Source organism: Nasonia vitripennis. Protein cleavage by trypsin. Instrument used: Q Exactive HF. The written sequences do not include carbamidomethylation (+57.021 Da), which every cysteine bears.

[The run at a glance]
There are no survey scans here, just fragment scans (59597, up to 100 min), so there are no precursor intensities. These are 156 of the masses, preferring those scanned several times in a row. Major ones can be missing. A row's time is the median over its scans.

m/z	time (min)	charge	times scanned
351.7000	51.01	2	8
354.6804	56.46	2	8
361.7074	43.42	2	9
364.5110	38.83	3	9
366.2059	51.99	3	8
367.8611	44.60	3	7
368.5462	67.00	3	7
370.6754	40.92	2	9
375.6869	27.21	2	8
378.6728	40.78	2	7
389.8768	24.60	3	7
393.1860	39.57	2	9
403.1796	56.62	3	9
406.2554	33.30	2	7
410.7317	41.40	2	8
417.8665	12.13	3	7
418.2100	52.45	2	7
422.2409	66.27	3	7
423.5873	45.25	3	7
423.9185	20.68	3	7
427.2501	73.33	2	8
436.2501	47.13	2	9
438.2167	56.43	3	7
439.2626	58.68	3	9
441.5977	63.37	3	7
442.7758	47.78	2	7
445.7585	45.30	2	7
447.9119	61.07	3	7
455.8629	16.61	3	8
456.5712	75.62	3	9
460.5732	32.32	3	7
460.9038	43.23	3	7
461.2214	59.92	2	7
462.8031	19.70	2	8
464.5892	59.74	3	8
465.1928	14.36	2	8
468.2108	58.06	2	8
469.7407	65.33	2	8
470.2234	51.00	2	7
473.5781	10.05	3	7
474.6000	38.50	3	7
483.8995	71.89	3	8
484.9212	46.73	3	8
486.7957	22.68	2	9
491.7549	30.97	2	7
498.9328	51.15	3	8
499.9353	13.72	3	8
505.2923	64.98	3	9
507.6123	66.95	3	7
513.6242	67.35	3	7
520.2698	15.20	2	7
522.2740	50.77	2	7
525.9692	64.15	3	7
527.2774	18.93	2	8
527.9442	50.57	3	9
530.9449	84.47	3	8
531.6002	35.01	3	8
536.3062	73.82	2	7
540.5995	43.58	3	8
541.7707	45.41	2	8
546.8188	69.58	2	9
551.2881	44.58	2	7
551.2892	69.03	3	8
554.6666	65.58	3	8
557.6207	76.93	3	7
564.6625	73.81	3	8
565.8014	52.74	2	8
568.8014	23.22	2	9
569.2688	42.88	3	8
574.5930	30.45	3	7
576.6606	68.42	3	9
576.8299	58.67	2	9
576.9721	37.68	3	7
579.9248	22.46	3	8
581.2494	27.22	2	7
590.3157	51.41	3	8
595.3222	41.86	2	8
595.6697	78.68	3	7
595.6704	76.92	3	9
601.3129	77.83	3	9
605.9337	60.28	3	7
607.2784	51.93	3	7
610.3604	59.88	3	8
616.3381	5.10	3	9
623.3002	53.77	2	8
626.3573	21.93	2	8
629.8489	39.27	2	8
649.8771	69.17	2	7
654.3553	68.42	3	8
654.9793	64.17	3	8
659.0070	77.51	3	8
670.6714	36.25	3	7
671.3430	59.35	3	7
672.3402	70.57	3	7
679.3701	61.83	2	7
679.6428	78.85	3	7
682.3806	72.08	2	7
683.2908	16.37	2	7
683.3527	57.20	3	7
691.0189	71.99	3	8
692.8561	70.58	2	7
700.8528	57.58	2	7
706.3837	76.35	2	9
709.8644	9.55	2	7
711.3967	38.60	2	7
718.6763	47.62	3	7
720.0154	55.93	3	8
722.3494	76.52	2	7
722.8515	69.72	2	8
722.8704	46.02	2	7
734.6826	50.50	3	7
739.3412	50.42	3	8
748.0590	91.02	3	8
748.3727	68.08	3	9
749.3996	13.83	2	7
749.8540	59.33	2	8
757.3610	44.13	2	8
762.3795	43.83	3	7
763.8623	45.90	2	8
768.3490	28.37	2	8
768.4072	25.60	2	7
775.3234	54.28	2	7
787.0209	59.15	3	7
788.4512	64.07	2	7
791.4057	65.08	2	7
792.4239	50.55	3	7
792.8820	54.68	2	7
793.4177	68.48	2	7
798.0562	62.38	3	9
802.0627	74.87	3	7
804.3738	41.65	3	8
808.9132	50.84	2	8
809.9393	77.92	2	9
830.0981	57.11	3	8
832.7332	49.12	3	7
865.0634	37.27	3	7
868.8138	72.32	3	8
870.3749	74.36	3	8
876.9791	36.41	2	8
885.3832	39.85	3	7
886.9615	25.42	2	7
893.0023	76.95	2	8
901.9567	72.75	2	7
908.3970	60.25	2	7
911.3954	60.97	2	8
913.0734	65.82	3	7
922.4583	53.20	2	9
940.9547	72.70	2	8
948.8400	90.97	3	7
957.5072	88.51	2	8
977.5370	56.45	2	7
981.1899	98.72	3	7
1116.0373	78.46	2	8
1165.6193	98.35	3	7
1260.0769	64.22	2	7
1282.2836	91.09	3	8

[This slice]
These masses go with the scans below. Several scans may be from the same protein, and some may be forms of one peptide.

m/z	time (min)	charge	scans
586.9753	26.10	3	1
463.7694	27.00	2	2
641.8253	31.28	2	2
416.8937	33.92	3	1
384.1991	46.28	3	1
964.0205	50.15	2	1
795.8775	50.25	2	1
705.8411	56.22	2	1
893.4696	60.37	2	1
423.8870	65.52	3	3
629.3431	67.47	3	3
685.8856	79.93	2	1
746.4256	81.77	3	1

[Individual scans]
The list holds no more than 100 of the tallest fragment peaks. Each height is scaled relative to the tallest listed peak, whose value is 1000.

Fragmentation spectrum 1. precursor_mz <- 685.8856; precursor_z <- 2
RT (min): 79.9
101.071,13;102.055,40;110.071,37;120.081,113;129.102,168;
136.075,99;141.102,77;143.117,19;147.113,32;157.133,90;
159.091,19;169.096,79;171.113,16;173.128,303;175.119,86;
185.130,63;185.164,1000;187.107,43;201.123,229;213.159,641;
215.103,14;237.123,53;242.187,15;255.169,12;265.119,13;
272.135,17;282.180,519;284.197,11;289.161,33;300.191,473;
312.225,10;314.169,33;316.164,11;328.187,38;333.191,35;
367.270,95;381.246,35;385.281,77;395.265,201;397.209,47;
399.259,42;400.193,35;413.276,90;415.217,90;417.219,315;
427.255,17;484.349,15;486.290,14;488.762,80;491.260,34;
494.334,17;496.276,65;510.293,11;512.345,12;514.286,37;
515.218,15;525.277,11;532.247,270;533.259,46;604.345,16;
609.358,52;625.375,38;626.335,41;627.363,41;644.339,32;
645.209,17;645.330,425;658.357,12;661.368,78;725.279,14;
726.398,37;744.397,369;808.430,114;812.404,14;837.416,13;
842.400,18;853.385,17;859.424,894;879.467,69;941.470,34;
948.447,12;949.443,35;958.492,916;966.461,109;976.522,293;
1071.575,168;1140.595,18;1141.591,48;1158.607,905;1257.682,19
Identified fragments: immonium Q = 101.071; internal VS-H2O = 169.096; internal SI-CO = 173.128; y1 = 175.119; a2 = 185.164; internal VS = 187.107; internal SI = 201.123; b2 = 213.159; internal VD = 215.103; y2-NH3 = 272.135; b3-H2O = 282.180; y2 = 289.161; b3 = 300.191; internal VDV = 314.169; internal IVD = 328.187; a4 = 385.281; b4-H2O = 395.265; internal VSIV = 399.259; y3-NH3 = 400.193; b4 = 413.276; internal SIVD = 415.217; y3 = 417.219; internal IVDV = 427.255; a5 = 484.349; b5-H2O = 494.334; b5 = 512.345; y4-NH3 = 515.218; y4 = 532.247; b6-H2O = 609.358; b6 = 627.363; y5 = 645.330; y6 = 744.397; y7-NH3 = 842.400; y7 = 859.424; y8-NH3 = 941.470; y8 = 958.492; y9 = 1071.575; y10-H2O = 1140.595; y10-NH3 = 1141.591; y10 = 1158.607; y11 = 1257.682
ID: LVSIVDVIDQNR
Confidence: 99%
Not ruled out: none close
From: Large ribosomal subunit protein eL14 (A0A7M7QFP8)

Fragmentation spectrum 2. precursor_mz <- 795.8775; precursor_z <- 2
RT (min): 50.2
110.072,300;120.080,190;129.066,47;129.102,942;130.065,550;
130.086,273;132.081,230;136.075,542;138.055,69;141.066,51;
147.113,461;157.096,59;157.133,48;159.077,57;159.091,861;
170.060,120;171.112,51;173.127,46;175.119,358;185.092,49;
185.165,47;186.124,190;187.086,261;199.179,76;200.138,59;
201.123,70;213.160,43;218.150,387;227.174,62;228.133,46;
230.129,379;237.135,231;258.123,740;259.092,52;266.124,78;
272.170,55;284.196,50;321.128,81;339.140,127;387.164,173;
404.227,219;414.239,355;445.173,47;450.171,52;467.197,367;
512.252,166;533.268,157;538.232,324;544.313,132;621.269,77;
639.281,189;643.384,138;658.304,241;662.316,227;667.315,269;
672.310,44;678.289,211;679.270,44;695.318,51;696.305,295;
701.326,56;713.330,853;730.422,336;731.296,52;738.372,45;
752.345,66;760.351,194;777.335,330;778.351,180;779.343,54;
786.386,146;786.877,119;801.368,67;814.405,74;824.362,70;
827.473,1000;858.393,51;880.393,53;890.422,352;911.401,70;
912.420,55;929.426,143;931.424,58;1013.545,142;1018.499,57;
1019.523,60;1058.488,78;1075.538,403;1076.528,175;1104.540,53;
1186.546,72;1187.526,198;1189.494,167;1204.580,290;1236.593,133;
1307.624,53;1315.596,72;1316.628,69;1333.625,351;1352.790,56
Identified fragments: y1-H2O = 129.102; y1-NH3 = 130.086; y1 = 147.113; immonium W = 159.091; y2-H2O = 200.138; y2-NH3 = 201.123; y2 = 218.150; a2 = 230.129; b2 = 258.123; b3 = 387.164; y3 = 404.227; internal WEE = 445.173; y4 = 533.268; y11-H2O++ = 658.304; y5 = 662.316; y11++ = 667.315; b11-H2O++ = 678.289; b6 = 701.326; y12++ = 760.351; y6 = 777.335; prec-H2O++ = 786.877; b7 = 814.405; y7 = 890.422; b8-NH3 = 912.420; b8 = 929.426; b9 = 1058.488; y9 = 1075.538; b10 = 1187.526; y10 = 1204.580; y11-H2O = 1315.596; y11 = 1333.625
ID: AWEEGKIDEEWAK
Confidence: 99%
Not ruled out: none close
From: Large ribosomal subunit protein eL14 (A0A7M7QFP8)

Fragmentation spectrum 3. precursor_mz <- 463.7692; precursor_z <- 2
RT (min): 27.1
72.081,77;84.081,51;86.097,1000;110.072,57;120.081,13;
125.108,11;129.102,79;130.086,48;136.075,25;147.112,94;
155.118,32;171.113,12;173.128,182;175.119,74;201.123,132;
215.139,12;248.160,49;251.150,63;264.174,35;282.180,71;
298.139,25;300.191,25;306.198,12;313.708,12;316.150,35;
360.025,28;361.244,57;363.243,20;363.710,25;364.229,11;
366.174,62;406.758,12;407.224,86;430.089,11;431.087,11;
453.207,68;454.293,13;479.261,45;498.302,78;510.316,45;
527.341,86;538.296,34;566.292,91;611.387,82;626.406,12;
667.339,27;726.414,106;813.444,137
Identified fragments: immonium K-NH3 = 84.081; immonium L/I = 86.097; immonium H = 110.072; y1-H2O = 129.102; y1-NH3 = 130.086; y1 = 147.112; a2 = 173.128; b2 = 201.123; internal LT = 215.139; y2 = 248.160; internal LH = 251.150; b3-H2O = 298.139; y5++ = 306.198; b3 = 316.150; y3 = 361.244; y6++ = 363.710; internal DLH = 366.174; y7++ = 407.224; internal SDLH = 453.207; internal DLHL = 479.261; y4 = 498.302; a5 = 538.296; b5 = 566.292; y5 = 611.387; y6 = 726.414; y7 = 813.444
ID: LSDLHLTK
Confidence: 99%
Not ruled out: none close
From: Large ribosomal subunit protein eL14 (A0A7M7QFP8)

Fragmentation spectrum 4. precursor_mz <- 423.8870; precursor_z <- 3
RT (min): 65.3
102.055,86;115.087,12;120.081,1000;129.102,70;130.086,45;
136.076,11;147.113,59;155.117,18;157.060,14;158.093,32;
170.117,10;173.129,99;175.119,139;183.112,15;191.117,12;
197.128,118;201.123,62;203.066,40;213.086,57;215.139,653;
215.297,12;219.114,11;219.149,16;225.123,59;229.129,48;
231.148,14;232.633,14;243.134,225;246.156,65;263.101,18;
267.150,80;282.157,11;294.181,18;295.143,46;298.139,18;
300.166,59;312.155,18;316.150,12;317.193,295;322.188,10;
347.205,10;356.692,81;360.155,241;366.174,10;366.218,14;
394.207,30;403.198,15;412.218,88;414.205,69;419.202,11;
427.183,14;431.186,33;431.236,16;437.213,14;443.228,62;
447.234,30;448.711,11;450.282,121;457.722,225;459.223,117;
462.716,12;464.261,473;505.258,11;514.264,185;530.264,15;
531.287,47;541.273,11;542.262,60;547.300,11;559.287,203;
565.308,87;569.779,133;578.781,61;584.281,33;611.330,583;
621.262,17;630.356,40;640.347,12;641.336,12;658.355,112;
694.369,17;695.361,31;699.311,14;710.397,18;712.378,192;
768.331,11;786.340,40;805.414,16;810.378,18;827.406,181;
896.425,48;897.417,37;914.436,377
Identified fragments: immonium E = 102.055; immonium F = 120.081; y1-H2O = 129.102; y1-NH3 = 130.086; y1 = 147.113; internal LS-CO = 173.129; internal LS-H2O = 183.112; internal LS = 201.123; internal SD = 203.066; a2 = 215.139; b2-H2O = 225.123; b2 = 243.134; internal DF = 263.101; y2 = 294.181; internal LSD-H2O = 298.139; internal LSD = 316.150; y5++ = 356.692; y6++ = 414.205; internal FDR = 419.202; y7-H2O++ = 448.711; y3 = 450.282; y7++ = 457.722; y8-H2O++ = 505.258; y8++ = 514.264; y4-H2O = 547.300; y4 = 565.308; y9-H2O++ = 569.779; y9++ = 578.781; y5-H2O = 694.369; y5 = 712.378; y6-NH3 = 810.378; y6 = 827.406; y7-H2O = 896.425; y7-NH3 = 897.417; y7 = 914.436
ID: LELSDFDRFK
Confidence: 99%
Not ruled out: none close
From: Large ribosomal subunit protein eL14 (A0A7M7QFP8)
Likely co-fragmented peptide: KAPDFVFFAAR/3 at m/z 423.56, with y1 = 175.119; y2 = 246.156; y3 = 317.193; b4 = 412.218; y4 = 464.261; b5 = 559.287; y5 = 611.330; b6 = 658.355; y6 = 710.397

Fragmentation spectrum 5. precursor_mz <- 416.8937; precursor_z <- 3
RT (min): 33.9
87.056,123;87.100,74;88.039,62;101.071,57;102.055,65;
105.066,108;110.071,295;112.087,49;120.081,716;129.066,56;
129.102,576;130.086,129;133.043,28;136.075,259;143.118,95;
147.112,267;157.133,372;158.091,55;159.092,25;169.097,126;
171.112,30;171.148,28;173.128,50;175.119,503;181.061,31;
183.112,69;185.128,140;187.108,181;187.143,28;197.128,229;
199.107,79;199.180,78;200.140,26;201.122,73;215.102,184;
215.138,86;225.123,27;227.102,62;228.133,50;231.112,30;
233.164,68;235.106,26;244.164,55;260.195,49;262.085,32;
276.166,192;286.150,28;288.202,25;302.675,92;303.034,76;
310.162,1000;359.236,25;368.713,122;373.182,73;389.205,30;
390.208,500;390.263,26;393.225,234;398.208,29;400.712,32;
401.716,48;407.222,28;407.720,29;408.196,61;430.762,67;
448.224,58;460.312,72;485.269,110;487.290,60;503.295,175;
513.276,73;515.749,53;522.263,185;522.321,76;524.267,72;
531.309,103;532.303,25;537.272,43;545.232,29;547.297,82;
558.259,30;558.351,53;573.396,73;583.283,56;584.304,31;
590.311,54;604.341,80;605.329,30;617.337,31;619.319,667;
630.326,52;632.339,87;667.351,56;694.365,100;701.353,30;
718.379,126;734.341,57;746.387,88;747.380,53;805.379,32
Identified fragments: immonium N = 87.056; immonium D = 88.039; immonium R-NH3 = 112.087; immonium F = 120.081; a2 = 157.133; y1-NH3 = 158.091; y1 = 175.119; b2 = 185.128; y2 = 276.166; y3-NH3 = 373.182; y3 = 390.208; b5 = 485.269; y4 = 503.295; y9-NH3++ = 524.267; a6 = 604.341; y5 = 617.337; b6 = 632.339; b7 = 746.387; y6-NH3 = 747.380
ID: ALKGDFNINTR
Confidence: 99%
Not ruled out: none close
From: Mitotic spindle assembly checkpoint protein MAD1 (A0A7M7Q9J7)
Likely co-fragmented peptide: VDPEAFR/2 at m/z 417.21, with b2 = 215.102; y3 = 393.225; y4 = 522.263; y5 = 619.319; y6 = 734.341

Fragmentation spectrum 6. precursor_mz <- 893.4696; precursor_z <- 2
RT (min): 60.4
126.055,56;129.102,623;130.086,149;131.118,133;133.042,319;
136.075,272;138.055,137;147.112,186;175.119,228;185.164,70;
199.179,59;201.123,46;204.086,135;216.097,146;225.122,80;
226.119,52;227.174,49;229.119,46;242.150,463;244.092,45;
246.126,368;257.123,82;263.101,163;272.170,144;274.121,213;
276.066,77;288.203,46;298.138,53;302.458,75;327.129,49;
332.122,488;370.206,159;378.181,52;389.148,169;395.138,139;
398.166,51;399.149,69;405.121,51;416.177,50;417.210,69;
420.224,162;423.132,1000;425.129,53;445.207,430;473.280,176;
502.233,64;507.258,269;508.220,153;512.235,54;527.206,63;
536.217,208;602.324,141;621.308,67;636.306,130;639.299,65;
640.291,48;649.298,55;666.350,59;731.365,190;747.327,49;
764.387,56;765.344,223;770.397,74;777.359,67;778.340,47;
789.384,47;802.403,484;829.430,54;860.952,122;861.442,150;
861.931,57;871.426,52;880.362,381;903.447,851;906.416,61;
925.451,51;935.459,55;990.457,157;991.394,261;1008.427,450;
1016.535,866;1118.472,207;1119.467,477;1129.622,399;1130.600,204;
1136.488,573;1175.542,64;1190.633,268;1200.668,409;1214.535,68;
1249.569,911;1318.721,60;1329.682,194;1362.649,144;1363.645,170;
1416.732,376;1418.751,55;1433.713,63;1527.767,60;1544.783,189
Identified fragments: y1 = 175.119; b2-NH3 = 225.122; b2 = 242.150; y2 = 288.203; b3 = 370.206; internal QSEA = 416.177; y4 = 473.280; y5 = 602.324; b6-H2O = 639.299; b6-NH3 = 640.291; y6 = 731.365; y14-NH3++ = 764.387; b7 = 770.397; y7 = 802.403; y8 = 903.447; y9 = 1016.535; y10 = 1129.622; y11 = 1200.668; y12 = 1329.682; y13 = 1416.732; y14-NH3 = 1527.767; y14 = 1544.783
ID: LQQSEAILTAEEGQLR
Confidence: 99%
Not ruled out: none close
From: Mitotic spindle assembly checkpoint protein MAD1 (A0A7M7Q9J7)
Likely co-fragmented peptide: FDCILQQDEESCLK/2 at m/z 892.89, with y1 = 147.112; b2 = 263.101; y3 = 420.224; b3 = 423.132; y4 = 507.258; b4 = 536.217; b5 = 649.298; y6 = 765.344; b6 = 777.359; y8 = 1008.427; y9 = 1136.488; y10 = 1249.569; y11 = 1362.649

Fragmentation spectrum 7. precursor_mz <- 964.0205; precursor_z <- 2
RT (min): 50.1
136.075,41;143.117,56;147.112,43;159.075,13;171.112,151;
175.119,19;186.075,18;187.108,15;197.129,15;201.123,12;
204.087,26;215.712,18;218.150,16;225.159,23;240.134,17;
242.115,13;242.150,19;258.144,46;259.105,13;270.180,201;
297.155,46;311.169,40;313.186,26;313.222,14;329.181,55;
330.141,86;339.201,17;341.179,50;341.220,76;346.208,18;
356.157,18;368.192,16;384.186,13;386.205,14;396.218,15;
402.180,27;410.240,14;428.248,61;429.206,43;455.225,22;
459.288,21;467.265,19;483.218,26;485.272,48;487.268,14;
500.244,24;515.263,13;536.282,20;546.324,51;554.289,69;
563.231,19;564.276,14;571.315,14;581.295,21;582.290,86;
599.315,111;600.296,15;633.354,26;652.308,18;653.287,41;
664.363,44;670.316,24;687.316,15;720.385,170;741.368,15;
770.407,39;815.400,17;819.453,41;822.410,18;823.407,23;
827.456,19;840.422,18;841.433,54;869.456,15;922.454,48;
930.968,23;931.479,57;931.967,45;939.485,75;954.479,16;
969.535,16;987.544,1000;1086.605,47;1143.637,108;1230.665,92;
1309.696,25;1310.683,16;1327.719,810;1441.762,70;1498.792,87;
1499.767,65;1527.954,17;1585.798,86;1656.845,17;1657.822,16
Identified fragments: a2 = 143.117; y1 = 147.112; internal AS = 159.075; b2 = 171.112; internal VS = 187.108; internal VP = 197.129; y2-NH3 = 201.123; y2 = 218.150; internal VAS-H2O = 240.134; internal PSG = 242.115; internal LQ = 242.150; internal VAS = 258.144; internal SGN = 259.105; b3 = 270.180; internal LQA = 313.186; a4 = 313.222; y3-NH3 = 329.181; internal ASGN = 330.141; internal PSGV = 341.179; b4 = 341.220; y3 = 346.208; internal SGNP = 356.157; b5-H2O = 410.240; b5 = 428.248; y4 = 459.288; b6-H2O = 467.265; b6 = 485.272; y5 = 546.324; a7 = 571.315; b7-H2O = 581.295; b7-NH3 = 582.290; b7 = 599.315; y6 = 633.354; y14++ = 664.363; y7 = 720.385; y8 = 819.453; b10-H2O = 822.410; b10-H2O iso1 = 823.407; b10 = 840.422; y19-H2O++ = 869.456; b11-NH3 = 922.454; b11 = 939.485; y10-H2O = 969.535; y10 = 987.544; y11 = 1086.605; y12 = 1143.637; y13 = 1230.665; y14-H2O = 1309.696; y14-NH3 = 1310.683; y14 = 1327.719; y15 = 1441.762; y16 = 1498.792; y17 = 1585.798; y18 = 1656.845
ID: AVVASGNPSGVPAVSSSLQAK isolated at M+1
Confidence: 99%
Not ruled out: none close
From: Mitotic spindle assembly checkpoint protein MAD1 (A0A7M7Q9J7)

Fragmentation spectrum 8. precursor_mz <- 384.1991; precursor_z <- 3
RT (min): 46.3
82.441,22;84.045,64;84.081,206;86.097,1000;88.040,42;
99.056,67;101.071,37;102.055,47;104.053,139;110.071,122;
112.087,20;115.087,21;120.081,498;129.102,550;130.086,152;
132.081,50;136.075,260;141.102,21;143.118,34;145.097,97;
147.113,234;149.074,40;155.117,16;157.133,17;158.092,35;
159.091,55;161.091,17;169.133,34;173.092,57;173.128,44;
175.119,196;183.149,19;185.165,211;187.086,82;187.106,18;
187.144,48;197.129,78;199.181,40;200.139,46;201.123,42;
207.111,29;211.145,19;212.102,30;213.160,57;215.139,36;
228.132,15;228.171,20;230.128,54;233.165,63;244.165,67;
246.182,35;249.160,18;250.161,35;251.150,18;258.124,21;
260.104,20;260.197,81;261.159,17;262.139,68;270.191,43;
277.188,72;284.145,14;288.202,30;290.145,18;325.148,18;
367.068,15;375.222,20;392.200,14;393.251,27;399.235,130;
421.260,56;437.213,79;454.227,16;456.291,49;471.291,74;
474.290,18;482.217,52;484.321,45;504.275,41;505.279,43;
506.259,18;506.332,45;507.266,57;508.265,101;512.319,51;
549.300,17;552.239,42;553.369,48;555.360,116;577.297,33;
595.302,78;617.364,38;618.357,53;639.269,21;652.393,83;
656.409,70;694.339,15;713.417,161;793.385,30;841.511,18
Identified fragments: immonium E-H2O = 84.045; immonium L/I = 86.097; immonium D = 88.040; immonium E = 102.055; immonium R-NH3 = 112.087; immonium F = 120.081; y1-NH3 = 158.092; y1 = 175.119; b2 = 270.191; y2 = 290.145; b3 = 399.235; y3 = 437.213; a4 = 484.321; b4 = 512.319; y4 = 552.239; y5 = 639.269
ID: RLELSDFDR
Confidence: 99%
Not ruled out: none close
From: Large ribosomal subunit protein eL14 (A0A7M7QFP8)

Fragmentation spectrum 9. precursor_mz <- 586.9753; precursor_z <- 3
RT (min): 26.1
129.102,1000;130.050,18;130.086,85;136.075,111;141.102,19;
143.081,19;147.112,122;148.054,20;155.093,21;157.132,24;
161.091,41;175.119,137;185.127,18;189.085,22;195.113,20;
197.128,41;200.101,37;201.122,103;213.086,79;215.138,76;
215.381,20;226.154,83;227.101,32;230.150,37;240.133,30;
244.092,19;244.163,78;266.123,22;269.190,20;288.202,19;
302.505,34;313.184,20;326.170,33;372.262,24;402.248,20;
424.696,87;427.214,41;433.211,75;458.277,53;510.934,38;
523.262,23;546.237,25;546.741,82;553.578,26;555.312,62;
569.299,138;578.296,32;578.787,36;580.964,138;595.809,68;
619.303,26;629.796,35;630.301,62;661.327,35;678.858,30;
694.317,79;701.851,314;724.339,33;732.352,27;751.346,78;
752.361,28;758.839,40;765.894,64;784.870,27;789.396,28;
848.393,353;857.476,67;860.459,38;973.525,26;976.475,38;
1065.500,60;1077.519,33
Identified fragments: y1 = 175.119; a2 = 201.122; internal PDI = 326.170; y7++ = 424.696; internal PDIT = 427.214; y13+++ = 510.934; internal PDITK = 555.312; b5 = 569.299; prec-H2O+++ = 580.964; y10++ = 595.809; y12++ = 701.851; y6 = 751.346; y13++ = 765.894; y7 = 848.393; y8 = 976.475; y9 = 1077.519
ID: EVKPDITKPCETSVR
Confidence: 99%
Not ruled out: none close
From: Mitotic spindle assembly checkpoint protein MAD1 (A0A7M7Q9J7)

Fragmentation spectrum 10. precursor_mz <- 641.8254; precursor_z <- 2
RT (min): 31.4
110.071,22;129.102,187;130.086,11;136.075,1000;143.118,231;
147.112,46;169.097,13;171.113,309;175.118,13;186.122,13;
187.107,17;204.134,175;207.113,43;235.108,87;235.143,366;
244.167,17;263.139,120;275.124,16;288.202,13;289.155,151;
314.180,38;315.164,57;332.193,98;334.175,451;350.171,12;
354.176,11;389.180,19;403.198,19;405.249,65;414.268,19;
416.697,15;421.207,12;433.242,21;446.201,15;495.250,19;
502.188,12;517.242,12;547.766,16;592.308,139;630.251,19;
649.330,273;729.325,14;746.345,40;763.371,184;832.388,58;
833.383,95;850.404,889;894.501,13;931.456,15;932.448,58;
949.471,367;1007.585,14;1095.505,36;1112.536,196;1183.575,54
Identified fragments: y1-H2O = 129.102; y1-NH3 = 130.086; immonium Y = 136.075; a2 = 143.118; y1 = 147.112; b2 = 171.113; y2-H2O = 186.122; y2-NH3 = 187.107; y2 = 204.134; internal AY-CO = 207.113; internal AY = 235.108; internal YV-CO = 235.143; internal YV = 263.139; y3-H2O = 314.180; y3-NH3 = 315.164; y3 = 332.193; b3 = 334.175; internal YVS = 350.171; internal PYQ = 389.180; a4 = 405.249; y8-H2O++ = 416.697; internal AYVS = 421.207; b4 = 433.242; internal GPYQ = 446.201; y4 = 495.250; y10-H2O++ = 547.766; y5 = 592.308; y6 = 649.330; y7-NH3 = 746.345; y7 = 763.371; y8-H2O = 832.388; y8-NH3 = 833.383; y8 = 850.404; y9-H2O = 931.456; y9-NH3 = 932.448; y9 = 949.471; y10-NH3 = 1095.505; y10 = 1112.536; y11 = 1183.575
ID: VAYVSNGPYQGK
Confidence: 99%
Not ruled out: none close
From: Large ribosomal subunit protein eL14 (A0A7M7QFP8)

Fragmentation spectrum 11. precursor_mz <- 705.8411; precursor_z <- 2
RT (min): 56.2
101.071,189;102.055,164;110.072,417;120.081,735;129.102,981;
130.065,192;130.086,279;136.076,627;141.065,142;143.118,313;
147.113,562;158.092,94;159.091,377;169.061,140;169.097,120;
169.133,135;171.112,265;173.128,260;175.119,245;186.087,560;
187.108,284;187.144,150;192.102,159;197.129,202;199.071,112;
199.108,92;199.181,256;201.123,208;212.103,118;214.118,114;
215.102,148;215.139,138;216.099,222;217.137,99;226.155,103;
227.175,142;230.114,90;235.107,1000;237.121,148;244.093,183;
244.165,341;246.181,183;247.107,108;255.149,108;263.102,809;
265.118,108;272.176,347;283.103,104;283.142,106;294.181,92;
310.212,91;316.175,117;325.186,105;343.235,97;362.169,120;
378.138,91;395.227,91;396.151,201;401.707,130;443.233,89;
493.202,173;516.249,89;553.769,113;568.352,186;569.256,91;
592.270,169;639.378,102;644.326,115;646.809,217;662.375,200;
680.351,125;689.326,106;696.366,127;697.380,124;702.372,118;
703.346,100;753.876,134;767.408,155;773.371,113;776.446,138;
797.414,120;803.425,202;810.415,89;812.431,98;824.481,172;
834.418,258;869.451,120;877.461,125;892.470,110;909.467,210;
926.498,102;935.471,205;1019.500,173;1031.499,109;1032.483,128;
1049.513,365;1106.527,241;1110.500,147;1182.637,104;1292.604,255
Identified fragments: nothing assigned
ID: unassigned

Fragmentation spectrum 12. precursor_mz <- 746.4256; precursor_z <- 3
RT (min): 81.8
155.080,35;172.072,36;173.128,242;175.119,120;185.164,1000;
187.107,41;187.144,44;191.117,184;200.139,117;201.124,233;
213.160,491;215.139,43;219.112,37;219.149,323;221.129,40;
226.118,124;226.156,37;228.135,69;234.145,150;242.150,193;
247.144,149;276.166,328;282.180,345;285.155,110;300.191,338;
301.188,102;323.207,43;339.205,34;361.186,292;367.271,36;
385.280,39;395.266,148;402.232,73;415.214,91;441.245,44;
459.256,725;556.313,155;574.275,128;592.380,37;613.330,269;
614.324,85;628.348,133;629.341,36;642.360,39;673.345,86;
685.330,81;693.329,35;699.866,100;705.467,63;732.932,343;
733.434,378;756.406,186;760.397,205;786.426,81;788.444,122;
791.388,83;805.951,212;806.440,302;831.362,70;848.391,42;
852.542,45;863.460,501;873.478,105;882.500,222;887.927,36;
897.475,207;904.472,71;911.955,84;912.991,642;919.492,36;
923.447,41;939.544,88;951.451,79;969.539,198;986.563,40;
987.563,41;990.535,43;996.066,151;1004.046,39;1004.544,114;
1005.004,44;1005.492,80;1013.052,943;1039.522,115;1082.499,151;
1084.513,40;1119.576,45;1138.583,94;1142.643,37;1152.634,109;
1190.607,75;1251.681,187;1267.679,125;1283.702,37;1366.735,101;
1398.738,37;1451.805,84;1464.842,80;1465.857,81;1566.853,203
Against scan 1, the neutral mass is about 866.50 Da heavier. Shared peaks include scan 1's b2 and b3. Shifted by that mass: scan 1's y3 to 1283.702 (y12 here), y4 to 1398.738 (y13 here).
Identified fragments: internal GP = 155.080; internal SI-CO = 173.128; a2 = 185.164; internal VS = 187.107; internal SI = 201.124; b2 = 213.160; y5-H2O++ = 221.129; internal GPA = 226.118; y2 = 234.145; b3-H2O = 282.180; b3 = 300.191; b4-H2O = 395.266; y4 = 402.232; y5-H2O = 441.245; y5 = 459.256; y6 = 574.275; y12++ = 642.360; y7 = 673.345; y13++ = 699.866; y14++ = 756.406; y8 = 786.426; y15++ = 805.951; y16++ = 863.460; y17-NH3++ = 904.472; y17++ = 912.991; y18++ = 969.539; y19-H2O++ = 1004.046; y19-NH3++ = 1004.544; y19++ = 1013.052; y12 = 1283.702; y13 = 1398.738; b13 = 1451.805
ID: LVSIVDVIDQNRVLVDGPASK
Confidence: 90%
Not ruled out: none close
From: Large ribosomal subunit protein eL14 (A0A7M7QFP8)

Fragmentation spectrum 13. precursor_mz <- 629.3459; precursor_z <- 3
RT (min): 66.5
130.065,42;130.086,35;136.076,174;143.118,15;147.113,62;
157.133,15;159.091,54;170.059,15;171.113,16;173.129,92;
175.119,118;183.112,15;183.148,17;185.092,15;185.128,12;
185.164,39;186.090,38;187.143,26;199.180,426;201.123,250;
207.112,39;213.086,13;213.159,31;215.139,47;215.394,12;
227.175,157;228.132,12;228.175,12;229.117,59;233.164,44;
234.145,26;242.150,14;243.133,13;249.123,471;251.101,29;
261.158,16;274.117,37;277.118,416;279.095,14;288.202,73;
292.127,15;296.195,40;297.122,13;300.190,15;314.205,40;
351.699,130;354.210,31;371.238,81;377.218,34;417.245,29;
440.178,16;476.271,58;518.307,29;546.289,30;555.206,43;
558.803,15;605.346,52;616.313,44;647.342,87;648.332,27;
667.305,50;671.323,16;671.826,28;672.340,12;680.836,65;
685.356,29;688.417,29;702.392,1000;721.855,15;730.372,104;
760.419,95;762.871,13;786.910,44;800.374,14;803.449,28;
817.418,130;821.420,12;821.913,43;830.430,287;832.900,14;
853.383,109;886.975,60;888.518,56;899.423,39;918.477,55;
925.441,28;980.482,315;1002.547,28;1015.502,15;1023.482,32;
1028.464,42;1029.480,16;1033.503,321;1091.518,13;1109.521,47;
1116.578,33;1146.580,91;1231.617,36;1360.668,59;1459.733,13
Identified fragments: y1 = 175.119; a2 = 199.180; b2 = 227.175; y2 = 288.202; b3-H2O = 296.195; internal SLV = 300.190; b3 = 314.205; y3 = 417.245; y4 = 546.289; y9++ = 558.803; y10++ = 616.313; y5 = 647.342; y11-H2O++ = 671.826; y11++ = 680.836; y12-NH3++ = 721.855; y12++ = 730.372; y6 = 760.419; y13++ = 786.910; y14-H2O++ = 821.420; y14-NH3++ = 821.913; y14++ = 830.430; y15++ = 886.975; y7 = 888.518; y8 = 1002.547; y10 = 1231.617; y11 = 1360.668; y12 = 1459.733
ID: ILSLVEDNNKLTEELR
Confidence: 99%
Not ruled out: none close
From: Mitotic spindle assembly checkpoint protein MAD1 (A0A7M7Q9J7)
Likely co-fragmented peptide: FEYDPSFPVR/2 at m/z 628.80, with b2 = 277.118; y3 = 371.238; b3 = 440.178; y4 = 518.307; b4 = 555.206; y6 = 702.392; y7 = 817.418; y8 = 980.482; y9 = 1109.521

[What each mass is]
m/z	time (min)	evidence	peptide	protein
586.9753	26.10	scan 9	EVKPDITKPCETSVR	Mitotic spindle assembly checkpoint protein MAD1 (A0A7M7Q9J7)
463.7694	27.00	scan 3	LSDLHLTK	Large ribosomal subunit protein eL14 (A0A7M7QFP8)
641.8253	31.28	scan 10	VAYVSNGPYQGK	Large ribosomal subunit protein eL14 (A0A7M7QFP8)
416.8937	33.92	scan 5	ALKGDFNINTR	Mitotic spindle assembly checkpoint protein MAD1 (A0A7M7Q9J7)
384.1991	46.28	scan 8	RLELSDFDR	Large ribosomal subunit protein eL14 (A0A7M7QFP8)
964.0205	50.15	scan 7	AVVASGNPSGVPAVSSSLQAK isolated at M+1	Mitotic spindle assembly checkpoint protein MAD1 (A0A7M7Q9J7)
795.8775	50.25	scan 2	AWEEGKIDEEWAK	Large ribosomal subunit protein eL14 (A0A7M7QFP8)
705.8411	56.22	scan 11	unknown	-
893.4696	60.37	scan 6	LQQSEAILTAEEGQLR	Mitotic spindle assembly checkpoint protein MAD1 (A0A7M7Q9J7)
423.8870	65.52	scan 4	LELSDFDRFK	Large ribosomal subunit protein eL14 (A0A7M7QFP8)
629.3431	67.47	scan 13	ILSLVEDNNKLTEELR	Mitotic spindle assembly checkpoint protein MAD1 (A0A7M7Q9J7)
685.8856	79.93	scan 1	LVSIVDVIDQNR	Large ribosomal subunit protein eL14 (A0A7M7QFP8)
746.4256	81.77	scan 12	LVSIVDVIDQNRVLVDGPASK	Large ribosomal subunit protein eL14 (A0A7M7QFP8)

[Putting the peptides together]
- Scans 1, 2, 3, 4, 8, 10 and 12: 7 peptides of Large ribosomal subunit protein eL14 (A0A7M7QFP8). These scans cover residues 12-44, 52-59, 76-88 and 101-111 of its 156 residues.
- Scans 5, 6, 7, 9 and 13: 5 peptides of Mitotic spindle assembly checkpoint protein MAD1 (A0A7M7Q9J7). These scans cover residues 176-191, 197-211, 364-379, 512-522 and 554-574 of its 691 residues.